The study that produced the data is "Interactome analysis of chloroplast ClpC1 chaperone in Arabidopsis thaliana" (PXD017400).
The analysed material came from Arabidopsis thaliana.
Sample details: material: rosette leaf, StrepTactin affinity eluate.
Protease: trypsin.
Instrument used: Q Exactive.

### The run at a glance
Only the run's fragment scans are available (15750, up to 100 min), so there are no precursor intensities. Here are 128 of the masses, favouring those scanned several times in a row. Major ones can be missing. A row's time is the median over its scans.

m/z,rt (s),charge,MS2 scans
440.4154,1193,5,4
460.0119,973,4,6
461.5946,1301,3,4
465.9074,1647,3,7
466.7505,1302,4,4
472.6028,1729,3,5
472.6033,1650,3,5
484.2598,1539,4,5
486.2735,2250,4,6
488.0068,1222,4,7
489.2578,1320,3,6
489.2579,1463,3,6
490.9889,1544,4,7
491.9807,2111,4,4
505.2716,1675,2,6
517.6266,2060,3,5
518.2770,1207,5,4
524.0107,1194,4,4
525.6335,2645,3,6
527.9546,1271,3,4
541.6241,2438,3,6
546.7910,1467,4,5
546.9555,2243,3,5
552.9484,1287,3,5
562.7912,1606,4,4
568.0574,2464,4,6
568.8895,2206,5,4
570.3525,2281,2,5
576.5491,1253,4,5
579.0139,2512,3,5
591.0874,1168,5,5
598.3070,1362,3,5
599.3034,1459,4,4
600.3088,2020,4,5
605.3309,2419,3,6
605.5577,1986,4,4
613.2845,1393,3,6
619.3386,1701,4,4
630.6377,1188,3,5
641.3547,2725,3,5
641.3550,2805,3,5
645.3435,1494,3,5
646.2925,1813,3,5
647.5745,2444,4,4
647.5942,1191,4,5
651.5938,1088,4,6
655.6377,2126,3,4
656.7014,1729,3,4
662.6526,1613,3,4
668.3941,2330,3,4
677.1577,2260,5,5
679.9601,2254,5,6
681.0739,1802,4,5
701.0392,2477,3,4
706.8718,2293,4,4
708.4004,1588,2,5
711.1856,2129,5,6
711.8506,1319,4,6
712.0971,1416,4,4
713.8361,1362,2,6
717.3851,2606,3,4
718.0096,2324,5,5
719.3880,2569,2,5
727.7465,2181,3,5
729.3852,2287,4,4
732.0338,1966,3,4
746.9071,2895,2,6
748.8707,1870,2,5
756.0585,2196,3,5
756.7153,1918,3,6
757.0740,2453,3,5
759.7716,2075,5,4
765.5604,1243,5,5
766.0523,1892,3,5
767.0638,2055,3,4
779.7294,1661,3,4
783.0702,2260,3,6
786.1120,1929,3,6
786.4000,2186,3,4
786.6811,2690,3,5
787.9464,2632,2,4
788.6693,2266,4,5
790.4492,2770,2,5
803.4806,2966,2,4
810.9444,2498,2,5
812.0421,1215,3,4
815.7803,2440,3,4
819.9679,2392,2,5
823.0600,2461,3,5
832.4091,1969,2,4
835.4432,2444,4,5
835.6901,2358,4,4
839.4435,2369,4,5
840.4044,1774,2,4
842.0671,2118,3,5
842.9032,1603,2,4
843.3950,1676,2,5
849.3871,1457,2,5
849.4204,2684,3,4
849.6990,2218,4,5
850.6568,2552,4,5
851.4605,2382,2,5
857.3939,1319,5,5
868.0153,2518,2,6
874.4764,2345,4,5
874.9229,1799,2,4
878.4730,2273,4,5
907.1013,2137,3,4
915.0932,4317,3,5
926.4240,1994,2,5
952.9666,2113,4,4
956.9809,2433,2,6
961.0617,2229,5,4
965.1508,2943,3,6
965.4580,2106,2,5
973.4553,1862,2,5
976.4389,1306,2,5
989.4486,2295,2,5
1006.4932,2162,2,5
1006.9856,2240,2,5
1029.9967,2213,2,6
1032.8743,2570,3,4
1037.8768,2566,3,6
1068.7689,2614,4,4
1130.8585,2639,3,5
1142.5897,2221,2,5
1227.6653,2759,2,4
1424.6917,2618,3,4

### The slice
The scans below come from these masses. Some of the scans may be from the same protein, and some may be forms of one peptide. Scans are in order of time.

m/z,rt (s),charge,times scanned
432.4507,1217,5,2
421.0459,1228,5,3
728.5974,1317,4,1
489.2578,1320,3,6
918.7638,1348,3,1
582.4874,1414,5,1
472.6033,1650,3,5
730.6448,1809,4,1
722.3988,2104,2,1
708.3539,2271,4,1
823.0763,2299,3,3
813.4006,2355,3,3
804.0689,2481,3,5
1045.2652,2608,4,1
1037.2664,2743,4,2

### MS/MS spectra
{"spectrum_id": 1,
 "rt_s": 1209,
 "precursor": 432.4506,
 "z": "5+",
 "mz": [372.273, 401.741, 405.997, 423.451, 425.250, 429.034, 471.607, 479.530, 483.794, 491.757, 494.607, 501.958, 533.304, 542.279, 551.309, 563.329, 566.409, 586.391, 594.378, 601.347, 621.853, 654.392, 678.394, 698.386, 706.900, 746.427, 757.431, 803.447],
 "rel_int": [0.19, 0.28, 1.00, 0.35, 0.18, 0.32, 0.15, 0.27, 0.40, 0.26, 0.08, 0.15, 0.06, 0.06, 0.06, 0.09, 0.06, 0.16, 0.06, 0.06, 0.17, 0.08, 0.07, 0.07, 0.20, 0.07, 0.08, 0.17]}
Best match: no peptide assigned

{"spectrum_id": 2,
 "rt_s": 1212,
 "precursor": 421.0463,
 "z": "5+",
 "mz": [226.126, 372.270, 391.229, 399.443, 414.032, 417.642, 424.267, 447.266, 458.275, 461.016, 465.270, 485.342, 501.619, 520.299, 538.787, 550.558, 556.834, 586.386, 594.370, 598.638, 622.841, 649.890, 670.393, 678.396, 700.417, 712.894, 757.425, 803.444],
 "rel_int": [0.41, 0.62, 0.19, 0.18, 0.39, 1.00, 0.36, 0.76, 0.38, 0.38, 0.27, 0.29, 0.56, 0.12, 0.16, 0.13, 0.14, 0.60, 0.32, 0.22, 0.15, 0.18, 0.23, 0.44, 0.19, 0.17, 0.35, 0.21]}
Best match: DKLNKYGRPLLGC(cam)TIKPK [90%]
From: Ribulose bisphosphate carboxylase large chain (rbcL, O03042)
Peak annotations: p-NH3^5 = 417.642, y12+++ = 447.266, y5+ = 586.386, y13+++ = 501.619, b12++ = 678.396, int GRPL = 424.267, y4+ = 485.342, y12++ = 670.393, y7+ = 803.444, b11++ = 649.890

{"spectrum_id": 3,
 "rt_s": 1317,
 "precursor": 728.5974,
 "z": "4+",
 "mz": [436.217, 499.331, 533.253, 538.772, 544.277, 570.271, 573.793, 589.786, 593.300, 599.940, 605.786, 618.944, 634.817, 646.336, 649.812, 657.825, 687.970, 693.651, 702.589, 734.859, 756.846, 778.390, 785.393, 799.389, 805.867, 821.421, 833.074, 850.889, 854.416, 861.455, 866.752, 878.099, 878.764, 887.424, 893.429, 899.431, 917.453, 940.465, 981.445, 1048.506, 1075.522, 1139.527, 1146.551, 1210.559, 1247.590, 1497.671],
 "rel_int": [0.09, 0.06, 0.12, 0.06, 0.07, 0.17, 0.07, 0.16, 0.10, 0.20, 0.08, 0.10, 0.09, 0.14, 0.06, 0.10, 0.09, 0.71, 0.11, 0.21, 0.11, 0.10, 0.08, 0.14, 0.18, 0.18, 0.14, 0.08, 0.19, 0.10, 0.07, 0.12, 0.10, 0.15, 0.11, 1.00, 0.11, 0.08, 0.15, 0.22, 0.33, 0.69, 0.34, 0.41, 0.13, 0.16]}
Best match: SQAETGEIKGHYLN(deam)ATAGTC(cam)EEM(ox)IKR [45%]; SQAETGEIKGHYLN(deam)ATAGTC(cam)EEM(ox)LKR [45%]
The I/L forms fit the peaks equally well.
From: Ribulose bisphosphate carboxylase large chain (rbcL, O03042)
Peak annotations, assuming the first: y24+++ = 899.431, y9+ = 1139.527, y10+ = 1210.559, y9-CH4SO+ = 1075.522, y18++ = 1048.506, y6+ = 821.421, y14++ = 805.867, y9++ = 570.271, y13+ = 1497.671, y15++ = 887.424, y7+ = 981.445, y7-CH4SO+ = 917.453, b14-NH3++ = 756.846, y10++ = 605.786

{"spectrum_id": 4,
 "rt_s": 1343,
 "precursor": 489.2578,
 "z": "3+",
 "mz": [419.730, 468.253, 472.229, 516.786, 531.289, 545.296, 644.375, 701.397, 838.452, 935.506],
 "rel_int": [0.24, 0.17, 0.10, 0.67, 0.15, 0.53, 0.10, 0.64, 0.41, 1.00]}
Best match: TFQGPPHGIQVER [99%]
From: Ribulose bisphosphate carboxylase large chain (rbcL, O03042)
Peak annotations: y8+ = 935.506, y9++ = 516.786, y6+ = 701.397, y10++ = 545.296, y7+ = 838.452, y7++ = 419.730, y8++ = 468.253, y4+ = 531.289, y5+ = 644.375

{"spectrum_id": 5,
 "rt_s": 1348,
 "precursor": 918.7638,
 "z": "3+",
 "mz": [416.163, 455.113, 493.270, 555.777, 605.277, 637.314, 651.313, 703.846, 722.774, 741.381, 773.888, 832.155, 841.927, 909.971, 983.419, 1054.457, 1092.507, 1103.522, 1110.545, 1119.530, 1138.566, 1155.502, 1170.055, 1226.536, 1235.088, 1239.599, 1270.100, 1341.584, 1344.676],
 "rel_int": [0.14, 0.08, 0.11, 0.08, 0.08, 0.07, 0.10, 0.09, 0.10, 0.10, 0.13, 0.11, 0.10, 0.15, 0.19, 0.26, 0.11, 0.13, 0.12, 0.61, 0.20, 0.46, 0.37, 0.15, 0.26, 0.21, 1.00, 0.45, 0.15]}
Best match: SQAETGEIKGHYLNATAGTC(cam)EEM(ox)IK [45%]; SQAETGEIKGHYLNATAGTC(cam)EEM(ox)LK [45%]
The I/L forms fit the peaks equally well.
From: Ribulose bisphosphate carboxylase large chain (rbcL, O03042)
Peak annotations, assuming the first: y23++ = 1270.100, y20++ = 1119.530, y10+ = 1155.502, y21++ = 1170.055, y9+ = 1054.457, y8+ = 983.419, y11+ = 1226.536, b12++ = 651.313

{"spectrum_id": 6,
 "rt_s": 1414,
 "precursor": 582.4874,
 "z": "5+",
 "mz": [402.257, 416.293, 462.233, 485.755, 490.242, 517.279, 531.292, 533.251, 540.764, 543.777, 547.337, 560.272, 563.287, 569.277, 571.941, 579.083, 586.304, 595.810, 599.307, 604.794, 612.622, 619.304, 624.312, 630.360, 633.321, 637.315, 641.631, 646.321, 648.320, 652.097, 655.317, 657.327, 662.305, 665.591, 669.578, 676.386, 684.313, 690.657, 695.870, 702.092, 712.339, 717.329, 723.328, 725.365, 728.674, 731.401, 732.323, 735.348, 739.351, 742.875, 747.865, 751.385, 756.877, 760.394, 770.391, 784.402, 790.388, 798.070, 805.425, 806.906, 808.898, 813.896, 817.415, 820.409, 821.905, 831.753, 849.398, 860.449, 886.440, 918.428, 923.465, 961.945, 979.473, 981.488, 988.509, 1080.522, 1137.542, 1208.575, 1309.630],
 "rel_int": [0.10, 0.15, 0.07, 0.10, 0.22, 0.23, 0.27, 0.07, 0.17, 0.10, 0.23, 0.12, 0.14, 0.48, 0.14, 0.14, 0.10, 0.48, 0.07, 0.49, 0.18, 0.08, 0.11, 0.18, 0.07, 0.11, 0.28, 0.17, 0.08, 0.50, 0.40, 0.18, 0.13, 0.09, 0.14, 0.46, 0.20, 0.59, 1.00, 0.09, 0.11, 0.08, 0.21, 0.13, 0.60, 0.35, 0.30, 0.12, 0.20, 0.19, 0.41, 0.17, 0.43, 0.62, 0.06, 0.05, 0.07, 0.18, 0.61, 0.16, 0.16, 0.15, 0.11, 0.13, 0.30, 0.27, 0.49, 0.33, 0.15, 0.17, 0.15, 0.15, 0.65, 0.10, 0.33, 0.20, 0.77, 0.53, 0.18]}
Best match: SQAETGEIKGHYLNATAGTC(pam)EEMIKR [20%]; SQAETGEIKGHYLNATAGTC(pam)EEMLKR [20%]
The I/L forms fit the peaks equally well.
From: Ribulose bisphosphate carboxylase large chain (rbcL, O03042), if the peptide is right
Peak annotations, assuming the first: y9+ = 1137.542, y7+ = 979.473, y6+ = 805.425, y10+ = 1208.575, y10++ = 604.794, y9++ = 569.277, y5+ = 676.386, y13++ = 747.865, y11++ = 655.317, y22+++ = 831.753, y4+ = 547.337, y7++ = 490.242, y8+ = 1080.522, y13-NH3++ = 739.351, y21+++ = 798.070, y11+ = 1309.630, y8++ = 540.764, y11-H2O++ = 646.321, b17++ = 886.440, y3+ = 416.293, p-NH3^5 = 579.083, y9-H2O++ = 560.272, int YLNA = 462.233

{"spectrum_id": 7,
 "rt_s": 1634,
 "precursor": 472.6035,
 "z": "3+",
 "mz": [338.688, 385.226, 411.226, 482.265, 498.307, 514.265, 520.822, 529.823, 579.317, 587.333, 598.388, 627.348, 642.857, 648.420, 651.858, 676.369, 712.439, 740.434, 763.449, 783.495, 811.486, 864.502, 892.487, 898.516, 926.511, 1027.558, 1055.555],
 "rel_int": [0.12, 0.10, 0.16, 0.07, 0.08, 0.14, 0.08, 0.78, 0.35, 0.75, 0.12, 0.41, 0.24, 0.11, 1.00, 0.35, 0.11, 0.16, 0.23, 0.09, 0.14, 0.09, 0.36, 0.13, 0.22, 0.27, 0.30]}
Best match: LEDLRIPPAYTK [99%]
From: Ribulose bisphosphate carboxylase large chain (rbcL, O03042)
Peak annotations: y11++ = 651.858, y9++ = 529.823, y10++ = 587.333, b5+ = 627.348, y6+ = 676.369, y5+ = 579.317, y11-H2O++ = 642.857, b6+ = 740.434, y3+ = 411.226, int EDLR = 514.265, y6++ = 338.688, a6+ = 712.439, int DLRI = 498.307, y9-H2O++ = 520.822, y4+ = 482.265

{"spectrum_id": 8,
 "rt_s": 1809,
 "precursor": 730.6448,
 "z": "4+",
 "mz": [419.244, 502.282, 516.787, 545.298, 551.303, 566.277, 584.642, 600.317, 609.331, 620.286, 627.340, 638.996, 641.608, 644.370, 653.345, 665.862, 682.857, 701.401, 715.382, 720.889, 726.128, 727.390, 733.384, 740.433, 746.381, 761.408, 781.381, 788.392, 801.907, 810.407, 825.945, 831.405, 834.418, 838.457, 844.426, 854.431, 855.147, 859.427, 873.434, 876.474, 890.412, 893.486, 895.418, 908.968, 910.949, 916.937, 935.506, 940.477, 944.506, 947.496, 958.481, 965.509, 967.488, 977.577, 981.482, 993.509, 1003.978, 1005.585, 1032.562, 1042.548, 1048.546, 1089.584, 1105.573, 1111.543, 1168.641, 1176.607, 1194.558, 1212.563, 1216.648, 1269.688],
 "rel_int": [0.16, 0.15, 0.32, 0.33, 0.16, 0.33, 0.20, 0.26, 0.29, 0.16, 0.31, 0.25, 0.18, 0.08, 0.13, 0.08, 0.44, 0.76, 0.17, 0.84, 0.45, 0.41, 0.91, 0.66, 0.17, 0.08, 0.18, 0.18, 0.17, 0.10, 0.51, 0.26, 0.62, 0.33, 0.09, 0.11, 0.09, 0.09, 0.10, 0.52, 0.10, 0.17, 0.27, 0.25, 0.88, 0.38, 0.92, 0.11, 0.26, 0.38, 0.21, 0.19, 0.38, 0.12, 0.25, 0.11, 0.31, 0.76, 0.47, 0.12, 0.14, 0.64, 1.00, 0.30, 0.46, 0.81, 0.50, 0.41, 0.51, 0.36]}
Against scan 4, the neutral mass is about 1453.80 Da heavier. Shared peaks include scan 4's y5+, y6+, y7+, y8+, y9++ and y10++.
Best match: LEDLRIPPAYTK(cam)TFQGPPHGIQVER [90%]
From: Ribulose bisphosphate carboxylase large chain (rbcL, O03042)
Peak annotations: y8+ = 935.506, y13++ = 733.384, y6+ = 701.401, b9+ = 1005.585, b6+ = 740.433, y10+ = 1089.584, y15++ = 876.474, y21-NH3++ = 1216.648, y14++ = 825.945, y9+ = 1032.562, b10+ = 1168.641, p-H2O++++ = 726.128, y12++ = 682.857, y19+++ = 727.390, b11+ = 1269.688, y7+ = 838.457, y10++ = 545.298, y9++ = 516.787, b5+ = 627.340, y11++ = 609.331, b16++ = 944.506, y11-H2O++ = 600.317, y16+++ = 638.996, y15+++ = 584.642, int PPAYTK(cam) = 715.382, b7++ = 419.244, int PPHGI = 502.282, a9+ = 977.577, y17++ = 993.509, y5+ = 644.370

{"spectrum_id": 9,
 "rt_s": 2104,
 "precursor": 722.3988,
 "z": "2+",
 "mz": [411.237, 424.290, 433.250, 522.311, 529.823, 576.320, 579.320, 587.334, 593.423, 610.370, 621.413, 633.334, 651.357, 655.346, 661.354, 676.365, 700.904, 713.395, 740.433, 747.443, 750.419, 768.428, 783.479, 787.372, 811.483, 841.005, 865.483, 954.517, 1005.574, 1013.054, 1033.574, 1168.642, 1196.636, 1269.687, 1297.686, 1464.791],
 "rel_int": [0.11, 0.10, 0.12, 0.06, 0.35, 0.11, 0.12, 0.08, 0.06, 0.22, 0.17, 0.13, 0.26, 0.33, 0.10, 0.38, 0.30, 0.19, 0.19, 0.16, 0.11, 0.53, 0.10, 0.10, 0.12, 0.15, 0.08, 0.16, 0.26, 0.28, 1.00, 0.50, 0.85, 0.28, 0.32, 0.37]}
Relative to scan 7, the neutral mass is about 27.99 Da heavier. Recurring here: scan 7's y5+, y6+, y9++ and y10++. Shifted by that mass: that scan's b5+ to 655.346, b6+ to 768.428.
Best match: (fo)-LEDLRIPPAYTK [85%]
From: Ribulose bisphosphate carboxylase large chain (rbcL, O03042)
Peak annotations: b9+ = 1033.574, b10+ = 1196.636, b6+ = 768.428, a10+ = 1168.642, y6+ = 676.365, y9++ = 529.823, b5+ = 655.346, b11+ = 1297.686, a11+ = 1269.687, a9+ = 1005.574, p-H2O++ = 713.395, a6+ = 740.433, y5+ = 579.320, b7++ = 433.250, b6-H2O+ = 750.419, b7+ = 865.483, y10++ = 587.334

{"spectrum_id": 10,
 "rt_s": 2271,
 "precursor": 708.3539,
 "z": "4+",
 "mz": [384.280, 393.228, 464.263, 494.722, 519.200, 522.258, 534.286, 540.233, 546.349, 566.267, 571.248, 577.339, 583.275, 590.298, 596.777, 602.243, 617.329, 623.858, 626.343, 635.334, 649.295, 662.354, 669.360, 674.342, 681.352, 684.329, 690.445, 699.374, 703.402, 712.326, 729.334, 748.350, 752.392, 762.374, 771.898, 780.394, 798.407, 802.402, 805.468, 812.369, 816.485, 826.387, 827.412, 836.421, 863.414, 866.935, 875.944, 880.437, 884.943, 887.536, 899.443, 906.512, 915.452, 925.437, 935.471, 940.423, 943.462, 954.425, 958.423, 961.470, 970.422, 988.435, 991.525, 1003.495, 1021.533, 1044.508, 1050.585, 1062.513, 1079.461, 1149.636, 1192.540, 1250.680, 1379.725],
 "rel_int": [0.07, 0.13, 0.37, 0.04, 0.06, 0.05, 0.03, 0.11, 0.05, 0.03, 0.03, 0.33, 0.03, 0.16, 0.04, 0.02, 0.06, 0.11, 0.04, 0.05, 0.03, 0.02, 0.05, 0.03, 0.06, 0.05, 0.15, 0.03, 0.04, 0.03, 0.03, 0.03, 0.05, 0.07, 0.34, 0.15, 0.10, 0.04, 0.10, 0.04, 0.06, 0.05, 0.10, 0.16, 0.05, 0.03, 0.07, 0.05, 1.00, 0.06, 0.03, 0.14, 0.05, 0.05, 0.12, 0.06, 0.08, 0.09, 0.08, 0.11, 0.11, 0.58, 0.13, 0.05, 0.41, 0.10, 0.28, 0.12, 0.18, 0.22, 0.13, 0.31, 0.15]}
Best match: EYKLTYYTPEYETKDTDILAAFR [99%]
From: Ribulose bisphosphate carboxylase large chain (rbcL, O03042)
Peak annotations: y15++ = 884.943, y9+ = 1021.533, y4+ = 464.263, y13++ = 771.898, y5+ = 577.339, y11+ = 1250.680, y10+ = 1149.636, y14++ = 836.421, y15+++ = 590.298, b6-H2O+ = 780.394, y12+ = 1379.725, y8+ = 906.512, y3+ = 393.228, b8+ = 1062.513, y16++ = 935.471, b7+ = 961.470, y14-H2O++ = 827.412, b6+ = 798.407, y7+ = 805.468, b8-H2O+ = 1044.508, b15-NH3++ = 954.425, b7-H2O+ = 943.462, y15-H2O++ = 875.944, y12-H2O++ = 681.352, b5-H2O+ = 617.329, b5+ = 635.334, int YETK = 522.258, b4+ = 534.286, int PEYETK = 748.350

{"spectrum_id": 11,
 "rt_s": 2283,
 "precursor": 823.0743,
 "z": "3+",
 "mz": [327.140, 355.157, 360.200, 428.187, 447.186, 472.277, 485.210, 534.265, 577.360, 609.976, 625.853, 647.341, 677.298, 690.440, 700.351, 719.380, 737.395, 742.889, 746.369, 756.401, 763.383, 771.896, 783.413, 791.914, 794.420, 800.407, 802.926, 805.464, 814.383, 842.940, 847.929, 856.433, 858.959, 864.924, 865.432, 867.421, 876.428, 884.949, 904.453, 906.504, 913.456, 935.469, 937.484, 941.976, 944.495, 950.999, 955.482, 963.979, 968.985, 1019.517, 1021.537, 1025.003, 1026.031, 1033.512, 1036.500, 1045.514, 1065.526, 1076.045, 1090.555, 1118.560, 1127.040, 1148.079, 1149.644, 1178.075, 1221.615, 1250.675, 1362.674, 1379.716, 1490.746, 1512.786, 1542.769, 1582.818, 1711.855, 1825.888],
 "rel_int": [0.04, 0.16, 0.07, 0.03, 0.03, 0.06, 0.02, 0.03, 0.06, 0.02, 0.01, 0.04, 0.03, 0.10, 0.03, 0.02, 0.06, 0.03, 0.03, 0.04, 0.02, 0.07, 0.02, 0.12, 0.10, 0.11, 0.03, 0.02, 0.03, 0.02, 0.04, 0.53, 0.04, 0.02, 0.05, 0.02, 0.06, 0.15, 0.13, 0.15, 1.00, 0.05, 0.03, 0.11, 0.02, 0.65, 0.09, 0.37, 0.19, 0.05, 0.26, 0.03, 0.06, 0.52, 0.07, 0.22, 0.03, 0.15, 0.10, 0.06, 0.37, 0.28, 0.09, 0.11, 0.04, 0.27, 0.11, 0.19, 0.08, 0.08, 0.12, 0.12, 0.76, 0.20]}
Relative to scan 10, the neutral mass is about 363.19 Da lighter. Recurring here: that scan's y7+, y8+, y9+, y10+, y11+, y12+ and y13++.
Best match: LTYYTPE(cam)YETKDTDILAAFR [90%]
From: Ribulose bisphosphate carboxylase large chain (rbcL, O03042)
Peak annotations: y15++ = 913.456, y18++ = 1127.040, y16++ = 963.979, y11+ = 1250.675, y9+ = 1021.537, y17++ = 1045.514, y15+ = 1825.888, y12+ = 1379.716, y8+ = 906.504, y15-H2O++ = 904.453, y13+ = 1542.769, y12-NH3+ = 1362.674, y6+ = 690.440, y16-NH3++ = 955.482, y10+ = 1149.644, y13++ = 771.896, y17-H2O++ = 1036.500, int PE(cam)Y = 447.186, y7+ = 805.464, y13-NH3++ = 763.383, y14++ = 864.924, y11++ = 625.853

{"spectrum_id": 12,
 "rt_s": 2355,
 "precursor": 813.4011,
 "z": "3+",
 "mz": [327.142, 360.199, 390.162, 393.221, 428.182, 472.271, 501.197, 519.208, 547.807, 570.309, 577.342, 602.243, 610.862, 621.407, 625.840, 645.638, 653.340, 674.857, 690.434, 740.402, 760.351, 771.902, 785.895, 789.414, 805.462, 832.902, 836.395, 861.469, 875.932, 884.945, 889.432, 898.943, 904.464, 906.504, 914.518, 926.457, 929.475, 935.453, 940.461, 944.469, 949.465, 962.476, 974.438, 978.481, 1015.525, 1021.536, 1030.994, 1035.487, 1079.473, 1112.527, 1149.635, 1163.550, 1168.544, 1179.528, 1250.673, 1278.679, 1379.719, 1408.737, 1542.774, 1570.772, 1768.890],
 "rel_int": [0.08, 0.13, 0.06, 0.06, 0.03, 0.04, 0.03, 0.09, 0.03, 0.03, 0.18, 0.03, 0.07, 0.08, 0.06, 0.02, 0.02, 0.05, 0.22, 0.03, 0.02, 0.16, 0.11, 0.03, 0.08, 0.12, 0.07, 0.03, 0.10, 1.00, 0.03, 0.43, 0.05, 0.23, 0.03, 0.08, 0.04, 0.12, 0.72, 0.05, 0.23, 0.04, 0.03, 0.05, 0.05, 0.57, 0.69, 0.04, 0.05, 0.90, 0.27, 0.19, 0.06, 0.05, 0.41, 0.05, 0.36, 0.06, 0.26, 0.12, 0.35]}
Compared with scan 11, the neutral mass is about 29.02 Da lighter. Shared peaks include scan 11's y8+, y9+, y10+, y11+, y11++, y12+, y13+ and y13++. Moved by the same mass, divided by the ion's charge: that scan's y16++ to 949.465, y17++ to 1030.994, y18++ to 1112.527.
Best match: LTYYT(fo)PEYETKDTDILAAFR [90%]
From: Ribulose bisphosphate carboxylase large chain (rbcL, O03042)
Peak annotations: y15++ = 884.945, y18++ = 1112.527, y16-H2O++ = 940.461, y17++ = 1030.994, y9+ = 1021.536, y11+ = 1250.673, y12+ = 1379.719, y15+ = 1768.890, y10+ = 1149.635, y13+ = 1542.774, y8+ = 906.504, y16++ = 949.465, y6+ = 690.434, y5+ = 577.342, y13++ = 771.902, y15-H2O++ = 875.932, int YT(fo)PE = 519.208, y7+ = 805.462, y3+ = 393.221, y11++ = 625.840, int TYY = 428.182

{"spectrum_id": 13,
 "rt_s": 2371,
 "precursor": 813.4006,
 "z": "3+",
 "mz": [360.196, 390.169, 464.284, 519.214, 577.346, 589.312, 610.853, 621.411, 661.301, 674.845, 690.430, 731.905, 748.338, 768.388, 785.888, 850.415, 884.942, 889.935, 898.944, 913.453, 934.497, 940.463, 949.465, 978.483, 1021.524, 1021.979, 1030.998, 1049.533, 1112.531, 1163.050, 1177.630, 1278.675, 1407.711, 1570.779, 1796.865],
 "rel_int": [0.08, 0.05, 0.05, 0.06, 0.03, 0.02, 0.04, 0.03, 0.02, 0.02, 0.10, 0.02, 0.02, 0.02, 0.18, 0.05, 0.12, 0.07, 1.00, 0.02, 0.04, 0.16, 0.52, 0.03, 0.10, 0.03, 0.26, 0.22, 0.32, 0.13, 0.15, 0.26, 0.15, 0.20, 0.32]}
The same precursor as scan 12 and at about the same time. A modification may sit on another residue here, which would move the fragments between the two sites. Recurring here: scan 12's y5+, y6+, y16++, y17++ and y18++.
Best match: LTYYTPEYETKDT(fo)DILAAFR [90%]
From: Ribulose bisphosphate carboxylase large chain (rbcL, O03042)
Peak annotations: y15++ = 898.944, y16++ = 949.465, y18++ = 1112.531, y15+ = 1796.865, y11+ = 1278.675, y17++ = 1030.998, y9+ = 1049.533, y13+ = 1570.779, y13++ = 785.888, y16-H2O++ = 940.463, y12+ = 1407.711, y10+ = 1177.630, y19++ = 1163.050, y6+ = 690.430, b3-H2O+ = 360.196, y15-H2O++ = 889.935, int PEYE = 519.214, int PEY = 390.169, y14++ = 850.415, y8+ = 934.497, y5+ = 577.346, y17-H2O++ = 1021.979, y10++ = 589.312

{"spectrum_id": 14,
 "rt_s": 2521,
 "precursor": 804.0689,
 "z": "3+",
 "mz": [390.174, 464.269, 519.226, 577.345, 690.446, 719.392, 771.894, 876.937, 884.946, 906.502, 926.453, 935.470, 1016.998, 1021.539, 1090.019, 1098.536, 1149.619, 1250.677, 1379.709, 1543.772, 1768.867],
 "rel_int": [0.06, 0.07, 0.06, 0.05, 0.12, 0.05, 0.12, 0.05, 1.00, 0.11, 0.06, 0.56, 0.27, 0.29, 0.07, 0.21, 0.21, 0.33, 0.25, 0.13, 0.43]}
Against scan 11, the neutral mass is about 57.02 Da lighter. The peaks in common include that scan's y8+, y9+, y10+, y11+, y12+ and y13++. Shifted by that mass, divided by the ion's charge: that scan's y15+ to 1768.867, y15++ to 884.946, y16++ to 935.470, y17++ to 1016.998, y18++ to 1098.536.
Best match: LTYYTPEYETKDTDILAAFR [99%]
From: Ribulose bisphosphate carboxylase large chain (rbcL, O03042)
Peak annotations: y15++ = 884.946, y16++ = 935.470, y15+ = 1768.867, y11+ = 1250.677, y9+ = 1021.539, y17++ = 1016.998, y12+ = 1379.709, y18++ = 1098.536, y10+ = 1149.619, y13++ = 771.894, y8+ = 906.502, y18-NH3++ = 1090.019, y4+ = 464.269, y16-H2O++ = 926.453, y5+ = 577.345

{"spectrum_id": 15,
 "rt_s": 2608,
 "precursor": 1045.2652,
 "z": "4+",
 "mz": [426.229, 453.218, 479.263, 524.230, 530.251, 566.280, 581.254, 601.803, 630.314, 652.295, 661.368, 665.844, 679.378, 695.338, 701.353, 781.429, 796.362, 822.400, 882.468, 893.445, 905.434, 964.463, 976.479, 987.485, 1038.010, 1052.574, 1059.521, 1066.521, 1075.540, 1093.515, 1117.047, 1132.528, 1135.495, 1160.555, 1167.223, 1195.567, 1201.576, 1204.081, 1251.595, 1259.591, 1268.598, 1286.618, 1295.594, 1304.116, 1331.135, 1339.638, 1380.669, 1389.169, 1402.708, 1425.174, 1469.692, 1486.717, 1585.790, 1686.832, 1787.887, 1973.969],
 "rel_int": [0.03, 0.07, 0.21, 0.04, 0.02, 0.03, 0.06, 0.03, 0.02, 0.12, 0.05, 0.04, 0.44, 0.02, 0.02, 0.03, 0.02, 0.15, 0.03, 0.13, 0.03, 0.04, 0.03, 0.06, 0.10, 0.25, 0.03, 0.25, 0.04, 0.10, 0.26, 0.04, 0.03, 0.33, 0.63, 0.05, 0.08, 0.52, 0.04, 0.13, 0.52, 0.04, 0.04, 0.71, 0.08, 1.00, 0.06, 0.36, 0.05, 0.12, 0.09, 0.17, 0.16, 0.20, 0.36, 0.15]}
Best match: VTPQPGVPPEEAGAAVAAESSTGTWTTVW(diox)TDGLTSLDRYK [85%]
From: Ribulose bisphosphate carboxylase large chain (rbcL, O03042)
Peak annotations: y24++ = 1339.638, y23++ = 1304.116, y33+++ = 1167.223, y21++ = 1204.081, y22++ = 1268.598, b7+ = 679.378, y15+ = 1787.887, y25++ = 1389.169, y20++ = 1160.555, y19++ = 1117.047, y18++ = 1066.521, y9+ = 1052.574, int PQPGV = 479.263, y14+ = 1686.832, y12+ = 1486.717, y13+ = 1585.790, y16+ = 1973.969, y22-H2O++ = 1259.591, y17++ = 1038.010, y12-NH3+ = 1469.692, y24-NH3++ = 1331.135, y16++ = 987.485, int PPEEAG = 581.254, y25-NH3++ = 1380.669, b7-H2O+ = 661.368, y21-NH3++ = 1195.567, y23-NH3++ = 1295.594, y36+++ = 1251.595, y6+ = 781.429, y7+ = 882.468

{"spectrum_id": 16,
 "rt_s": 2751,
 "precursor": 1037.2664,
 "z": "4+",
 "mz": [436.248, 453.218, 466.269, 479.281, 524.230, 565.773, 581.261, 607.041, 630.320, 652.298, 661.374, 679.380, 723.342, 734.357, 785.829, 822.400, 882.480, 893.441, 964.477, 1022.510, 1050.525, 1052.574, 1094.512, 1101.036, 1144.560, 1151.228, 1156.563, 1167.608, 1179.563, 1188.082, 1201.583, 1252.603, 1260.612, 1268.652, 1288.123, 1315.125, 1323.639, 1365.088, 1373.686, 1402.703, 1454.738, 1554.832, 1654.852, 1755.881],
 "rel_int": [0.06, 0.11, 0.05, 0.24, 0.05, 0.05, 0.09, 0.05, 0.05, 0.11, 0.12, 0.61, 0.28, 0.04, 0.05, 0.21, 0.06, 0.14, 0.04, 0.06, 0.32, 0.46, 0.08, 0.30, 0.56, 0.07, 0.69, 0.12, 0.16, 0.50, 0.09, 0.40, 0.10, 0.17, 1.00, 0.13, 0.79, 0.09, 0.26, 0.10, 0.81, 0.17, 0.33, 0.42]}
Against scan 15, this peptide measures about 32.00 Da lighter. Recurring here: that scan's b7+, y7+ and y9+. Moved by the same mass, divided by the ion's charge: scan 15's y12+ to 1454.738, y14+ to 1654.852, y15+ to 1755.881, y18++ to 1050.525, y19++ to 1101.036.
Best match: VTPQPGVPPEEAGAAVAAESSTGTWTTVWTDGLTSLDRYK [90%]
From: Ribulose bisphosphate carboxylase large chain (rbcL, O03042)
Peak annotations: y23++ = 1288.123, y12+ = 1454.738, y24++ = 1323.639, y33+++ = 1156.563, b7+ = 679.380, y20++ = 1144.560, y21++ = 1188.082, y9+ = 1052.574, y15+ = 1755.881, y22++ = 1252.603, y14+ = 1654.852, y18++ = 1050.525, y19++ = 1101.036, y11+ = 1268.652, y21-NH3++ = 1179.563, y24-NH3++ = 1315.125, b7-H2O+ = 661.374, y10+ = 1167.608, int PPEEAG = 581.261, y7+ = 882.480, y3+ = 466.269, y19+++ = 734.357

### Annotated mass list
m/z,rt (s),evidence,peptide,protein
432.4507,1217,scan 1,unknown,-
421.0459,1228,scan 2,DKLNKYGRPLLGC(cam)TIKPK,rbcL
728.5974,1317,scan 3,SQAETGEIKGHYLN(deam)ATAGTC(cam)EEM(ox)IKR (I or L uncertain),rbcL
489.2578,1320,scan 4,TFQGPPHGIQVER,rbcL
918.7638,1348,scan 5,SQAETGEIKGHYLNATAGTC(cam)EEM(ox)IK (I or L uncertain),rbcL
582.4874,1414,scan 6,SQAETGEIKGHYLNATAGTC(pam)EEMIKR (only a guess),"rbcL, if the peptide is right"
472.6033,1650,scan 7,LEDLRIPPAYTK,rbcL
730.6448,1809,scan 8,LEDLRIPPAYTK(cam)TFQGPPHGIQVER,rbcL
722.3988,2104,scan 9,(fo)-LEDLRIPPAYTK,rbcL
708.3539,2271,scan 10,EYKLTYYTPEYETKDTDILAAFR,rbcL
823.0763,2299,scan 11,LTYYTPE(cam)YETKDTDILAAFR,rbcL
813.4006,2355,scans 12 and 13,LTYYT(fo)PEYETKDTDILAAFR,rbcL
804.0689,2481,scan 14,LTYYTPEYETKDTDILAAFR,rbcL
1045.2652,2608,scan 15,VTPQPGVPPEEAGAAVAAESSTGTWTTVW(diox)TDGLTSLDRYK,rbcL
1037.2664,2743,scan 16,VTPQPGVPPEEAGAAVAAESSTGTWTTVWTDGLTSLDRYK,rbcL

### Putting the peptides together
- Scans 2, 3, 4, 5, 7, 8, 9, 10, 11, 12, 13, 14, 15 and 16: 9 peptides of Ribulose bisphosphate carboxylase large chain (rbcL, O03042). These scans cover residues 19-81, 135-177 and 228-253 of its 479 residues. Scan 6 may belong here too.